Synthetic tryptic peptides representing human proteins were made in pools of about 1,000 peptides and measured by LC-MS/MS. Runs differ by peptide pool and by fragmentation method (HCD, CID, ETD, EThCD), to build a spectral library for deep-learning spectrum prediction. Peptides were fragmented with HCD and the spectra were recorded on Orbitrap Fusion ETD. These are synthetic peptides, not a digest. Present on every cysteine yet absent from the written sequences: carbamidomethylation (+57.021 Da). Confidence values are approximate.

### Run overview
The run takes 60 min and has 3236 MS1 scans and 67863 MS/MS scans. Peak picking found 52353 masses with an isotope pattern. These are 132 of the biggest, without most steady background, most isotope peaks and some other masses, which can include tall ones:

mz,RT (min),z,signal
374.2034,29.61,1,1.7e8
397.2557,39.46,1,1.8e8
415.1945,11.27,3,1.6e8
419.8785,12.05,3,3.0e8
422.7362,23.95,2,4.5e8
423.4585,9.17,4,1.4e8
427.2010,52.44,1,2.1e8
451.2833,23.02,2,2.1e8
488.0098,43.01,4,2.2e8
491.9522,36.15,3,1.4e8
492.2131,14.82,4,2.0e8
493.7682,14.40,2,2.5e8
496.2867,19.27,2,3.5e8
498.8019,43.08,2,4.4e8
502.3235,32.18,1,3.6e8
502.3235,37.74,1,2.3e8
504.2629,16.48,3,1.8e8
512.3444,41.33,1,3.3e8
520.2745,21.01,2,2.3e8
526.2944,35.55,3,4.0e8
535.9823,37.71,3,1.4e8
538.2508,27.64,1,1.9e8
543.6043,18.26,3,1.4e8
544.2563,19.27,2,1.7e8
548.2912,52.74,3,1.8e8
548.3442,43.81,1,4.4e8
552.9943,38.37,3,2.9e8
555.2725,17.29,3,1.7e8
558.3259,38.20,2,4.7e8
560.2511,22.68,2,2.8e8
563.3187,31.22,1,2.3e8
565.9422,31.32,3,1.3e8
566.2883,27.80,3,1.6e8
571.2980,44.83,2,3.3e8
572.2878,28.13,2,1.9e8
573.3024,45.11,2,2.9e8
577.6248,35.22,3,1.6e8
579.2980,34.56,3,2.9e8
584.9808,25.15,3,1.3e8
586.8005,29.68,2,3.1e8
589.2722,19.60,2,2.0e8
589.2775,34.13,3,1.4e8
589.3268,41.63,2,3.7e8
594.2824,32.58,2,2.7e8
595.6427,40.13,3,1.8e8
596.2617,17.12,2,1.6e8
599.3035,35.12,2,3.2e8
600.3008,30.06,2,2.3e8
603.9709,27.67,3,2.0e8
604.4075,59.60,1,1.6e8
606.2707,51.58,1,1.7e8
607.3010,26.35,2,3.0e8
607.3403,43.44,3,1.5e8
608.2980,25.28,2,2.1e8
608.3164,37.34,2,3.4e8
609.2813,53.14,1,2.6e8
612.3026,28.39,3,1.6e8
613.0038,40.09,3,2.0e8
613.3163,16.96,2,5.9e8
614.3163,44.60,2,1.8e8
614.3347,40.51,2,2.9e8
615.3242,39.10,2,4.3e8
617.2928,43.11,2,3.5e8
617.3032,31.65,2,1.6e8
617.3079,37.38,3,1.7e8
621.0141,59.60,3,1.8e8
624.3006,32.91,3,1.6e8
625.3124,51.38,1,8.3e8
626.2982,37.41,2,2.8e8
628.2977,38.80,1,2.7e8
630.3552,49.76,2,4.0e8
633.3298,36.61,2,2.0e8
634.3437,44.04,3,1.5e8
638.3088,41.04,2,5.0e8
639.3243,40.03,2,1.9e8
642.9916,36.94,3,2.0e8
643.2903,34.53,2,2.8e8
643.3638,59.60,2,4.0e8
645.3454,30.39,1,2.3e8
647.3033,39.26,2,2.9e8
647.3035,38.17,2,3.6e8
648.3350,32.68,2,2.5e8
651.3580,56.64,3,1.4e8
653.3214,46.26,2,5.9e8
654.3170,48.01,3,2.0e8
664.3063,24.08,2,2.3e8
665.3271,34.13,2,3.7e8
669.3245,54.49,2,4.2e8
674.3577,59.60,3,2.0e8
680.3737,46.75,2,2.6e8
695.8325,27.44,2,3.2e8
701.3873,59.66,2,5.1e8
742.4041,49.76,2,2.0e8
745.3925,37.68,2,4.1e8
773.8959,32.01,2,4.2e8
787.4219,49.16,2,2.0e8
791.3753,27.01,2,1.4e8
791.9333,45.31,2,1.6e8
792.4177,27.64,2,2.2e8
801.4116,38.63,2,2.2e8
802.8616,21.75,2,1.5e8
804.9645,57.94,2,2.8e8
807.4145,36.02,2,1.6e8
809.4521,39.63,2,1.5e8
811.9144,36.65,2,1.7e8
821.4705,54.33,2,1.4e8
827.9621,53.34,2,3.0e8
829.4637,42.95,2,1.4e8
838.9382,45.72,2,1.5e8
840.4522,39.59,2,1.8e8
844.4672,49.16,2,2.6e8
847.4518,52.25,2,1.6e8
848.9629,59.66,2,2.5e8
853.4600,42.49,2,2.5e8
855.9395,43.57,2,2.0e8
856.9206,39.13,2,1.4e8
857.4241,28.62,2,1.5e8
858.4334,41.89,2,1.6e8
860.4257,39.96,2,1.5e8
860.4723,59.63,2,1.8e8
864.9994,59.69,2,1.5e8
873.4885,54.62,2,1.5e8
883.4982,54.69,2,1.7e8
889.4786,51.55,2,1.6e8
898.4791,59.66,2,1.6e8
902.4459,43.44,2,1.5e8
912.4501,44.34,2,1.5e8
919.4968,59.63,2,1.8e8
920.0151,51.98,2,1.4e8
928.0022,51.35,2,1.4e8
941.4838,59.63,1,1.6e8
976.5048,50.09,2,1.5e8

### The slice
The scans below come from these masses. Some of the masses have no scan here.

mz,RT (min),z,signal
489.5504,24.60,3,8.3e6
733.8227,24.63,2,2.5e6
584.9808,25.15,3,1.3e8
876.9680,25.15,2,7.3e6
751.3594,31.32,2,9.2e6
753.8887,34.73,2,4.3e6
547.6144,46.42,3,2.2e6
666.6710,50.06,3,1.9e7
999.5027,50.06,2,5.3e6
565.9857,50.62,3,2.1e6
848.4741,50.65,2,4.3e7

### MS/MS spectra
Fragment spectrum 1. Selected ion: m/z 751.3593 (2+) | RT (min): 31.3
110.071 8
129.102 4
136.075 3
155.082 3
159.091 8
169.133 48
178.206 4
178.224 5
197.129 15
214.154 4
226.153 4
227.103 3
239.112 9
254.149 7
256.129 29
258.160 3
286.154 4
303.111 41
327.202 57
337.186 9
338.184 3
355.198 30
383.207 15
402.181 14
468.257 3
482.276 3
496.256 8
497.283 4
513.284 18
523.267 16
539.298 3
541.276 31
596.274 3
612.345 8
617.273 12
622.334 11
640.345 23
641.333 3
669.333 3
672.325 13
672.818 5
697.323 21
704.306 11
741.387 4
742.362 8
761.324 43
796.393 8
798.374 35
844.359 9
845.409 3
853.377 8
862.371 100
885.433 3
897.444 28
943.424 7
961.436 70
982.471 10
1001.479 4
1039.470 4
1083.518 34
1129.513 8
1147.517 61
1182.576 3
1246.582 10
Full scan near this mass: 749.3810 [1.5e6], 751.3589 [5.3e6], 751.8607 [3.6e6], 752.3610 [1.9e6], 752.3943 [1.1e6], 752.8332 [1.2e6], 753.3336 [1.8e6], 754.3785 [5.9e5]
Putative peptide: TGPVWVTGSSQVHM[+15.9949]
Confidence: 0.99
Alternative assignments: none
Peaks accounted for: 303.111 (y2); 402.181 (y3); 617.273 (y5); 704.306 (y6); 761.324 (y7); 862.371 (y8); 961.436 (y9); 1147.517 (y10); 1246.582 (y11); 672.325 (y12^2); 256.129 (b3); 355.198 (b4); 541.276 (b5); 640.345 (b6); 741.387 (b7); 885.433 (b9); 239.112 (y2-CH4SO); 338.184 (y3-CH4SO); 697.323 (y7-CH4SO); 798.374 (y8-CH4SO); 844.359 (y8-H2O); 897.444 (y9-CH4SO); 943.424 (y9-H2O); 1129.513 (y10-H2O); 337.186 (b4-H2O); 523.267 (b5-H2O); 622.334 (b6-H2O); 1083.518 (b11-NH3); 1182.576 (b12-NH3); 327.202 (a4); 513.284 (a5); 612.345 (a6); 742.362 (p-H2O^2); 155.082 (int GP); 169.133 (int PV-CO); 197.129 (int PV); 254.149 (int GPV); 258.160 (int VW-CO); 286.154 (int VW); 383.207 (int PVW); 482.276 (int PVWV); 110.071 (immonium H); 159.091 (immonium W); 672.818 (y12^2 M+1)

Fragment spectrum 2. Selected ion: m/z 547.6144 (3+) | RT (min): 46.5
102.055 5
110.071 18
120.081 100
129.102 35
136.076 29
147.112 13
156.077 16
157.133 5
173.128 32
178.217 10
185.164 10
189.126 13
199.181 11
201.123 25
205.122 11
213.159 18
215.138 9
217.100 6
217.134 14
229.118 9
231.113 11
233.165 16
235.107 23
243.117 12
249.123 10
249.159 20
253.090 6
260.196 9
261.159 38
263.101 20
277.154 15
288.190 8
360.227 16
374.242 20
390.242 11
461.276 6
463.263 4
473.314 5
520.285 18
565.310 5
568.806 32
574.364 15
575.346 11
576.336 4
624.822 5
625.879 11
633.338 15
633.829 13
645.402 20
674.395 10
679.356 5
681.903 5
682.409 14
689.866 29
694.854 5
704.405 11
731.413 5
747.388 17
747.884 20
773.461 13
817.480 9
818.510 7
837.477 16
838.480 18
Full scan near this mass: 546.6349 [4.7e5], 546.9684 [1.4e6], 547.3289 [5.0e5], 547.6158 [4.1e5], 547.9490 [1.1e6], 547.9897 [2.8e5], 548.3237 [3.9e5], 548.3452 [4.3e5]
Putative peptide: unidentified

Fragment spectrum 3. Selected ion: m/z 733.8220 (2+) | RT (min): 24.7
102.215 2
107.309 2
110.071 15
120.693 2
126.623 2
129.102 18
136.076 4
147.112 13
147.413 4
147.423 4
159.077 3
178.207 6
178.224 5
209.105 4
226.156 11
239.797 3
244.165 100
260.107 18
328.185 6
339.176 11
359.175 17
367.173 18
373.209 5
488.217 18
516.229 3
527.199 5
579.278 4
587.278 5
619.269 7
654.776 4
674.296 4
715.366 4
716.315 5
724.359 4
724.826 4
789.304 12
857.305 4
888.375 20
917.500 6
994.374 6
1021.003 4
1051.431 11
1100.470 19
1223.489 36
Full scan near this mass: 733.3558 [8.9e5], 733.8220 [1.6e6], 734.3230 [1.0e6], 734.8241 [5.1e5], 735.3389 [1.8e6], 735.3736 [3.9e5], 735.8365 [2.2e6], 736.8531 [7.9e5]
Putative peptide: SAAHCFDVYGDPK
Confidence: 0.99
Alternative assignments: none
Peaks accounted for: 147.112 (y1); 244.165 (y2); 579.278 (y5); 1100.470 (y9); 619.269 (y10^2); 654.776 (y11^2); 159.077 (b2); 367.173 (b4); 527.199 (b5); 789.304 (b7); 888.375 (b8); 1051.431 (b9); 1223.489 (b11); 129.102 (y1-H2O); 226.156 (y2-H2O); 339.176 (a4); 724.826 (p-H2O^2); 209.105 (int AH); 110.071 (immonium H); 136.076 (immonium Y)

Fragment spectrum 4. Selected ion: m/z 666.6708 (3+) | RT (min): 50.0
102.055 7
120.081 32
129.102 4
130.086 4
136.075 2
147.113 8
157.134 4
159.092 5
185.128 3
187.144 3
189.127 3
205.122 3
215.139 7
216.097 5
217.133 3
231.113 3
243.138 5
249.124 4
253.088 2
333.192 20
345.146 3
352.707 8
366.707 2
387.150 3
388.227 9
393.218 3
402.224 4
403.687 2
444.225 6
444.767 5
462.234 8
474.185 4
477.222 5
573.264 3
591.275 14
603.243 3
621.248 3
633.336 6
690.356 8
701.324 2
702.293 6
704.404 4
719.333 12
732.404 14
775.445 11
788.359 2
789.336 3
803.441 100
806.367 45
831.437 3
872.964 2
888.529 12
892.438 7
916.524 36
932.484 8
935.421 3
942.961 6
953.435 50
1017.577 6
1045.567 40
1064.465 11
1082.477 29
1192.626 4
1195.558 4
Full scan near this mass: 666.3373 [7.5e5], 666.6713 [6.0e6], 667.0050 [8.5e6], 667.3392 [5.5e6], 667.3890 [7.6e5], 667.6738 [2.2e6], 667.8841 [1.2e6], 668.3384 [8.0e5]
Putative peptide: LTFRDVAIEFSQEEWK
Confidence: 0.99
Alternative assignments: none
Peaks accounted for: 147.113 (y1); 333.192 (y2); 462.234 (y3); 591.275 (y4); 719.333 (y5); 806.367 (y6); 403.687 (y6^2); 953.435 (y7); 477.222 (y7^2); 1082.477 (y8); 1195.558 (y9); 892.438 (y14^2); 942.961 (y15^2); 215.139 (b2); 633.336 (b5); 732.404 (b6); 366.707 (b6^2); 803.441 (b7); 402.224 (b7^2); 916.524 (b8); 1045.567 (b9); 1192.626 (b10); 129.102 (y1-H2O); 130.086 (y1-NH3); 444.225 (y3-H2O); 573.264 (y4-H2O); 701.324 (y5-H2O); 788.359 (y6-H2O); 789.336 (y6-NH3); 935.421 (y7-H2O); 1064.465 (y8-H2O); 393.218 (b7-H2O^2); 187.144 (a2); 704.404 (a6); 775.445 (a7); 888.529 (a8); 1017.577 (a9); 157.134 (int AI-CO); 185.128 (int AI); 216.097 (int SQ); 231.113 (int TF-H2O); 243.138 (int IE); 249.124 (int TF); 387.150 (int QEE); 474.185 (int SQEE); 102.055 (immonium E); 120.081 (immonium F); 159.092 (immonium W)

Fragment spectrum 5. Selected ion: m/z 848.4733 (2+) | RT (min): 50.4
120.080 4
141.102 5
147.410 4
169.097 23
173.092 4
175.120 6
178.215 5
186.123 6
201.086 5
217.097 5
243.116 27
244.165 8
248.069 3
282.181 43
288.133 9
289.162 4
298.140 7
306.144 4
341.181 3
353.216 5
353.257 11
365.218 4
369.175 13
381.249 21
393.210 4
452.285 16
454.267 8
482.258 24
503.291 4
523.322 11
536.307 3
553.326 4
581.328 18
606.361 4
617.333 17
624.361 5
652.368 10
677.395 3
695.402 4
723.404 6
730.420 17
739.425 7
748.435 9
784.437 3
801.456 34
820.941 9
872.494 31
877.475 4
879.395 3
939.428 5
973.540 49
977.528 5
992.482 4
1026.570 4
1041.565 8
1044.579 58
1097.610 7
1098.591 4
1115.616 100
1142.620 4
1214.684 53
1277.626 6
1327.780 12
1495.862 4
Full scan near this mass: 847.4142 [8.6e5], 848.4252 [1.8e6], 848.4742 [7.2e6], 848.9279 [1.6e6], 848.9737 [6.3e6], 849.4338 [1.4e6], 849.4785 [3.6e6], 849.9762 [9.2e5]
Putative peptide: AEPALVAATAALNTLNR
Confidence: 0.99
Alternative assignments: none
Peaks accounted for: 175.120 (y1); 289.162 (y2); 503.291 (y4); 617.333 (y5); 730.420 (y6); 801.456 (y7); 872.494 (y8); 973.540 (y9); 1044.579 (y10); 1115.616 (y11); 1214.684 (y12); 1327.780 (y13); 1495.862 (y15); 748.435 (y15^2); 201.086 (b2); 298.140 (b3); 369.175 (b4); 482.258 (b5); 581.328 (b6); 652.368 (b7); 723.404 (b8); 784.437 (y7-NH3); 1026.570 (y10-H2O); 1097.610 (y11-H2O); 1098.591 (y11-NH3); 739.425 (y15-H2O^2); 877.475 (b10-H2O); 173.092 (a2); 341.181 (a4); 454.267 (a5); 553.326 (a6); 695.402 (a8); 141.102 (int PA-CO); 169.097 (int PA); 282.181 (int PAL); 381.249 (int PALV); 452.285 (int PALVA); 523.322 (int PALVAA)

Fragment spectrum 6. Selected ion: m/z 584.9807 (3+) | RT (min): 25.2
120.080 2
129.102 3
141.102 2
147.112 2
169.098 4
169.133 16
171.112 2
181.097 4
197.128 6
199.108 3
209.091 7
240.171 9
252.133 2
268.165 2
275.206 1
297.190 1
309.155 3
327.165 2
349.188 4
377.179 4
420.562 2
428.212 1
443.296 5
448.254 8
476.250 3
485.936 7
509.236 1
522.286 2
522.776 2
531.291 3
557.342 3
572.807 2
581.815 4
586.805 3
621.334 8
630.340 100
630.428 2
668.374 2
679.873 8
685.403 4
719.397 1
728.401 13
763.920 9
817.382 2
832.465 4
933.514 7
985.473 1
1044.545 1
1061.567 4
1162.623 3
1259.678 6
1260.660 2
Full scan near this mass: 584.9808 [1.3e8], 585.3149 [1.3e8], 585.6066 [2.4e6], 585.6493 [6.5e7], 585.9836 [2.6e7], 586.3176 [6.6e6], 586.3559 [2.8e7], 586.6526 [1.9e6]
Putative peptide: EPAPVPTQTFQNPAKK
Confidence: 0.99
Alternative assignments: none
Peaks accounted for: 147.112 (y1); 275.206 (y2); 443.296 (y4); 557.342 (y5); 685.403 (y6); 832.465 (y7); 933.514 (y8); 1061.567 (y9); 531.291 (y9^2); 1162.623 (y10); 581.815 (y10^2); 1259.678 (y11); 630.340 (y11^2); 679.873 (y12^2); 728.401 (y13^2); 485.936 (y13^3); 763.920 (y14^2); 129.102 (y1-H2O); 668.374 (y6-NH3); 1044.545 (y9-NH3); 522.286 (y9-H2O^2); 522.776 (y9-NH3^2); 572.807 (y10-H2O^2); 621.334 (y11-H2O^2); 719.397 (y13-H2O^2); 209.091 (b2-H2O); 377.179 (b4-H2O); 476.250 (b5-H2O); 199.108 (a2); 141.102 (int PA-CO); 169.098 (int PA); 169.133 (int PV-CO); 197.128 (int PV); 268.165 (int APV); 297.190 (int PAK); 309.155 (int PTQ-H2O); 327.165 (int PTQ); 428.212 (int PTQT); 120.080 (immonium F); 1260.660 (y11 M+1)

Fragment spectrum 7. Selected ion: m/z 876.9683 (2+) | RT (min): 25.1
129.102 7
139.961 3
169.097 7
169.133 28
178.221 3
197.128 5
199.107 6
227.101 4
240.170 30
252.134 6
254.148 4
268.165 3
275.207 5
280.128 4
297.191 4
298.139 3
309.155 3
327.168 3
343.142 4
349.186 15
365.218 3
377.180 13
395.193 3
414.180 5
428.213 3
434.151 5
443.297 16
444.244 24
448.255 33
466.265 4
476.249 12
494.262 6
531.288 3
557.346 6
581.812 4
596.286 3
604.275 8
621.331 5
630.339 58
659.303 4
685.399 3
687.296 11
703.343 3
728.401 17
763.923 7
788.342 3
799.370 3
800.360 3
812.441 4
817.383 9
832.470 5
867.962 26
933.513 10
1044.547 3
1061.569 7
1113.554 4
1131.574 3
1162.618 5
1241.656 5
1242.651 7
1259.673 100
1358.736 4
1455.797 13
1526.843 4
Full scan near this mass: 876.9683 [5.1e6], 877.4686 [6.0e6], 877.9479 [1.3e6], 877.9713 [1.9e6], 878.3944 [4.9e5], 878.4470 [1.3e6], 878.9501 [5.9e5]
The same neutral mass as scan 6, in a different charge state and at about the same time. Recurring here: scan 6's y9, y9^2, y10, y10^2, y11, y11^2, y13^2 and y14^2.
Putative peptide: EPAPVPTQTFQNPAKK
Confidence: 0.99
Alternative assignments: none
Peaks accounted for: 275.207 (y2); 443.297 (y4); 557.346 (y5); 685.399 (y6); 832.470 (y7); 933.513 (y8); 1061.569 (y9); 531.288 (y9^2); 1162.618 (y10); 581.812 (y10^2); 1259.673 (y11); 630.339 (y11^2); 1358.736 (y12); 1455.797 (y13); 728.401 (y13^2); 1526.843 (y14); 763.923 (y14^2); 812.441 (y15^2); 227.101 (b2); 298.139 (b3); 395.193 (b4); 494.262 (b5); 129.102 (y1-H2O); 1044.547 (y9-NH3); 1241.656 (y11-H2O); 1242.651 (y11-NH3); 621.331 (y11-H2O^2); 280.128 (b3-H2O); 377.180 (b4-H2O); 476.249 (b5-H2O); 199.107 (a2); 466.265 (a5); 867.962 (p-H2O^2); 169.097 (int PA); 169.133 (int PV-CO); 197.128 (int PV); 268.165 (int APV); 297.191 (int PAK); 309.155 (int PTQ-H2O); 327.168 (int PTQ); 365.218 (int PAPV); 428.213 (int PTQT); 703.343 (int PTQTFQ)

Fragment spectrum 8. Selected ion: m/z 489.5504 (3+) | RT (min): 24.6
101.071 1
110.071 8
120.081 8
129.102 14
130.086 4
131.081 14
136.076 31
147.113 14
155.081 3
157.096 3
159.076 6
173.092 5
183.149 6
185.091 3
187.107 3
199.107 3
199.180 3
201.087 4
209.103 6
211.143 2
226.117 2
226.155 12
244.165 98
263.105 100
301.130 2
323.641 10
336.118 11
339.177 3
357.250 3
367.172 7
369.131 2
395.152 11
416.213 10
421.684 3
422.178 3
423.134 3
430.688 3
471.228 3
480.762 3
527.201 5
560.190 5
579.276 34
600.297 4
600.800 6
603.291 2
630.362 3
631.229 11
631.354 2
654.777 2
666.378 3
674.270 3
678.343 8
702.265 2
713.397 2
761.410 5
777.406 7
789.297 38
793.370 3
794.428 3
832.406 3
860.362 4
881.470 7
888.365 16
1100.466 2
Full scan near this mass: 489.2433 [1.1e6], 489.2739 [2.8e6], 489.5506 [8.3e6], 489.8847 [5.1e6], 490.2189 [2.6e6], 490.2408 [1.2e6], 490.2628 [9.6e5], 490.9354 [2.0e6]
The same neutral mass as scan 3, at another charge and at about the same time. The peaks in common include that scan's b4, b5, b7, b8, y1, y2, y5 and y9.
Putative peptide: SAAHCFDVYGDPK
Confidence: 0.99
Alternative assignments: none
Peaks accounted for: 147.113 (y1); 244.165 (y2); 416.213 (y4); 579.276 (y5); 678.343 (y6); 793.370 (y7); 1100.466 (y9); 159.076 (b2); 367.172 (b4); 527.201 (b5); 674.270 (b6); 789.297 (b7); 395.152 (b7^2); 888.365 (b8); 129.102 (y1-H2O); 130.086 (y1-NH3); 226.155 (y2-H2O); 131.081 (a2); 339.177 (a4); 860.362 (a8); 209.103 (int AH); 263.105 (int FD); 336.118 (int YGD); 369.131 (int AHC); 423.134 (int CFD); 560.190 (int HCFD); 110.071 (immonium H); 120.081 (immonium F); 136.076 (immonium Y)

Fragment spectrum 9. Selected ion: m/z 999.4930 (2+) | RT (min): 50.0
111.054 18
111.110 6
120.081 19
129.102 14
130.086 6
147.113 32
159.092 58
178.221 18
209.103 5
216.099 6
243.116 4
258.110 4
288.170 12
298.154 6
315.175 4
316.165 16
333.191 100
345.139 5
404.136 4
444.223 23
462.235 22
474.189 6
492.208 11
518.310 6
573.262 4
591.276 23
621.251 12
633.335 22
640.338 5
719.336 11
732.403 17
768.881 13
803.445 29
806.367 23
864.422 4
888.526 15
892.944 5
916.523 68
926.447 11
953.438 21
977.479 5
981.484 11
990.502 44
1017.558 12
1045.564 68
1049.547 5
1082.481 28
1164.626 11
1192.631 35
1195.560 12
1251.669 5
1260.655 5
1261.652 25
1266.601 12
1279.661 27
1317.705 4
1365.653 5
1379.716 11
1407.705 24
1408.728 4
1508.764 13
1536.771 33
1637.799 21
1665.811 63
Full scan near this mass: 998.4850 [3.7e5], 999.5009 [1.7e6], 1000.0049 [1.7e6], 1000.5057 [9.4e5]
The same neutral mass as scan 4, in a different charge state and at about the same time. Shared peaks include that scan's y2, y3, y4, y5, y6, y7, y8 and y9.
Putative peptide: LTFRDVAIEFSQEEWK
Confidence: 0.90
Alternative assignments: none
Peaks accounted for: 147.113 (y1); 333.191 (y2); 462.235 (y3); 591.276 (y4); 719.336 (y5); 806.367 (y6); 953.438 (y7); 1082.481 (y8); 1195.560 (y9); 1266.601 (y10); 1365.653 (y11); 518.310 (b4); 633.335 (b5); 732.403 (b6); 803.445 (b7); 916.523 (b8); 1045.564 (b9); 1192.631 (b10); 1279.661 (b11); 640.338 (b11^2); 1536.771 (b13); 768.881 (b13^2); 1665.811 (b14); 926.447 (b15^2); 129.102 (y1-H2O); 130.086 (y1-NH3); 316.165 (y2-NH3); 444.223 (y3-H2O); 573.262 (y4-H2O); 1261.652 (b11-H2O); 888.526 (a8); 1017.558 (a9); 1164.626 (a10); 1251.669 (a11); 1508.764 (a13); 1637.799 (a14); 990.502 (p-H2O^2); 216.099 (int SQ); 258.110 (int QE); 345.139 (int SQE); 474.189 (int SQEE); 492.208 (int EFSQ); 120.081 (immonium F); 159.092 (immonium W)

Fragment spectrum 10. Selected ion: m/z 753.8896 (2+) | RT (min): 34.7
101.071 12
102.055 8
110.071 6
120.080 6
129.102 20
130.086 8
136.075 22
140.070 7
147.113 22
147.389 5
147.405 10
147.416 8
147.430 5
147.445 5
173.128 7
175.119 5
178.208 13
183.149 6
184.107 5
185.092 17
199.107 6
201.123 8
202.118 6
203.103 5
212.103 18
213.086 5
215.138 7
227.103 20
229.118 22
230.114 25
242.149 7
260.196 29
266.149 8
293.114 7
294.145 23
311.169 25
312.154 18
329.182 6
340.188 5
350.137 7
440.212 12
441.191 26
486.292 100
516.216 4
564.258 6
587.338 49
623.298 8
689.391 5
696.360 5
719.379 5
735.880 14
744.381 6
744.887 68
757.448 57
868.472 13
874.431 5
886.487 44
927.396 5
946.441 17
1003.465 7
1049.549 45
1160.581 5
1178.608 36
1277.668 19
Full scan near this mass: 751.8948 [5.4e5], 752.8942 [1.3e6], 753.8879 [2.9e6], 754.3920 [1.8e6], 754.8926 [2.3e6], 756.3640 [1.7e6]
Putative peptide: QTVEYEGITPELK
Confidence: 0.99
Alternative assignments: none
Peaks accounted for: 147.113 (y1); 260.196 (y2); 486.292 (y4); 587.338 (y5); 757.448 (y7); 886.487 (y8); 1049.549 (y9); 1178.608 (y10); 1277.668 (y11); 230.114 (b2); 329.182 (b3); 129.102 (y1-H2O); 130.086 (y1-NH3); 868.472 (y8-H2O); 1160.581 (y10-H2O); 212.103 (b2-H2O); 213.086 (b2-NH3); 311.169 (b3-H2O); 312.154 (b3-NH3); 440.212 (b4-H2O); 441.191 (b4-NH3); 1003.465 (b9-H2O); 101.071 (a1); 202.118 (a2); 744.887 (p-H2O^2); 173.128 (int TV-CO); 199.107 (int TP); 201.123 (int TV); 215.138 (int IT); 227.103 (int PE); 229.118 (int VE); 293.114 (int EY); 340.188 (int PEL); 350.137 (int YEG); 102.055 (immonium E); 136.075 (immonium Y)

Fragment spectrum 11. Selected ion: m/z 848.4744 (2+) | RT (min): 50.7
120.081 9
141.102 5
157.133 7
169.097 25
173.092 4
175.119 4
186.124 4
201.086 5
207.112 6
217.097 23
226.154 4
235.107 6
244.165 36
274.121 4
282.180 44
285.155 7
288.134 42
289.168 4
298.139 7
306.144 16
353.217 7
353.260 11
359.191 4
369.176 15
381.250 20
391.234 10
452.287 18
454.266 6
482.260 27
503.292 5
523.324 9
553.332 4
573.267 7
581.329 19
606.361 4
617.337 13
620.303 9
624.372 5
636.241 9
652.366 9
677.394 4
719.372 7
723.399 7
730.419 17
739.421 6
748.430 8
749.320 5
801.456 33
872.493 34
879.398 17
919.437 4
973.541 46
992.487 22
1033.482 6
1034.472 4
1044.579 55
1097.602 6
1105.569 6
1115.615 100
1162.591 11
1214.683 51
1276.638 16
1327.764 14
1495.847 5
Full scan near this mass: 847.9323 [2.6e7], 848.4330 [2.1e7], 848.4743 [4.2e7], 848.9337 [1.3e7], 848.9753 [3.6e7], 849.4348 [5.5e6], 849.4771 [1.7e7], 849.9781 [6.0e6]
The same precursor as scan 5 and at about the same time. Shared peaks include scan 5's y8, y9, y10, y11, y12, y13, y15 and y15^2.
Putative peptide: AEPALVAATAALNTLNR
Confidence: 0.99
Alternative assignments: none
Peaks accounted for: 175.119 (y1); 503.292 (y4); 617.337 (y5); 730.419 (y6); 801.456 (y7); 872.493 (y8); 973.541 (y9); 1044.579 (y10); 1115.615 (y11); 1214.683 (y12); 1327.764 (y13); 1495.847 (y15); 748.430 (y15^2); 201.086 (b2); 298.139 (b3); 369.176 (b4); 482.260 (b5); 581.329 (b6); 652.366 (b7); 723.399 (b8); 1097.602 (y11-H2O); 739.421 (y15-H2O^2); 173.092 (a2); 454.266 (a5); 553.332 (a6); 624.372 (a7); 141.102 (int PA-CO); 169.097 (int PA); 282.180 (int PAL); 381.250 (int PALV); 452.287 (int PALVA); 523.324 (int PALVAA)
Further peaks fit a co-eluting peptide: FSAINGLLCVNFDPK [z=2] - 235.107 (b2); 244.165 (y2); 306.144 (b3); 359.191 (y3); 620.303 (y5); 719.372 (y6); 879.398 (y7); 992.487 (y8); 1105.569 (y9); 1162.591 (y10); 1276.638 (y11)

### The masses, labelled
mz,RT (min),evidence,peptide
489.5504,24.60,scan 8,SAAHCFDVYGDPK
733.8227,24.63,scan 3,SAAHCFDVYGDPK
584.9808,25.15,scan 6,EPAPVPTQTFQNPAKK
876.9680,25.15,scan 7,EPAPVPTQTFQNPAKK
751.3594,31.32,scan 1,TGPVWVTGSSQVHM[+15.9949]
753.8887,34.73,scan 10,QTVEYEGITPELK
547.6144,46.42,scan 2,unlabelled
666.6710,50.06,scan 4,LTFRDVAIEFSQEEWK
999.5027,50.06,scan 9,LTFRDVAIEFSQEEWK
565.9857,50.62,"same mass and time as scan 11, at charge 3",AEPALVAATAALNTLNR
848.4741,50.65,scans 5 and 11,AEPALVAATAALNTLNR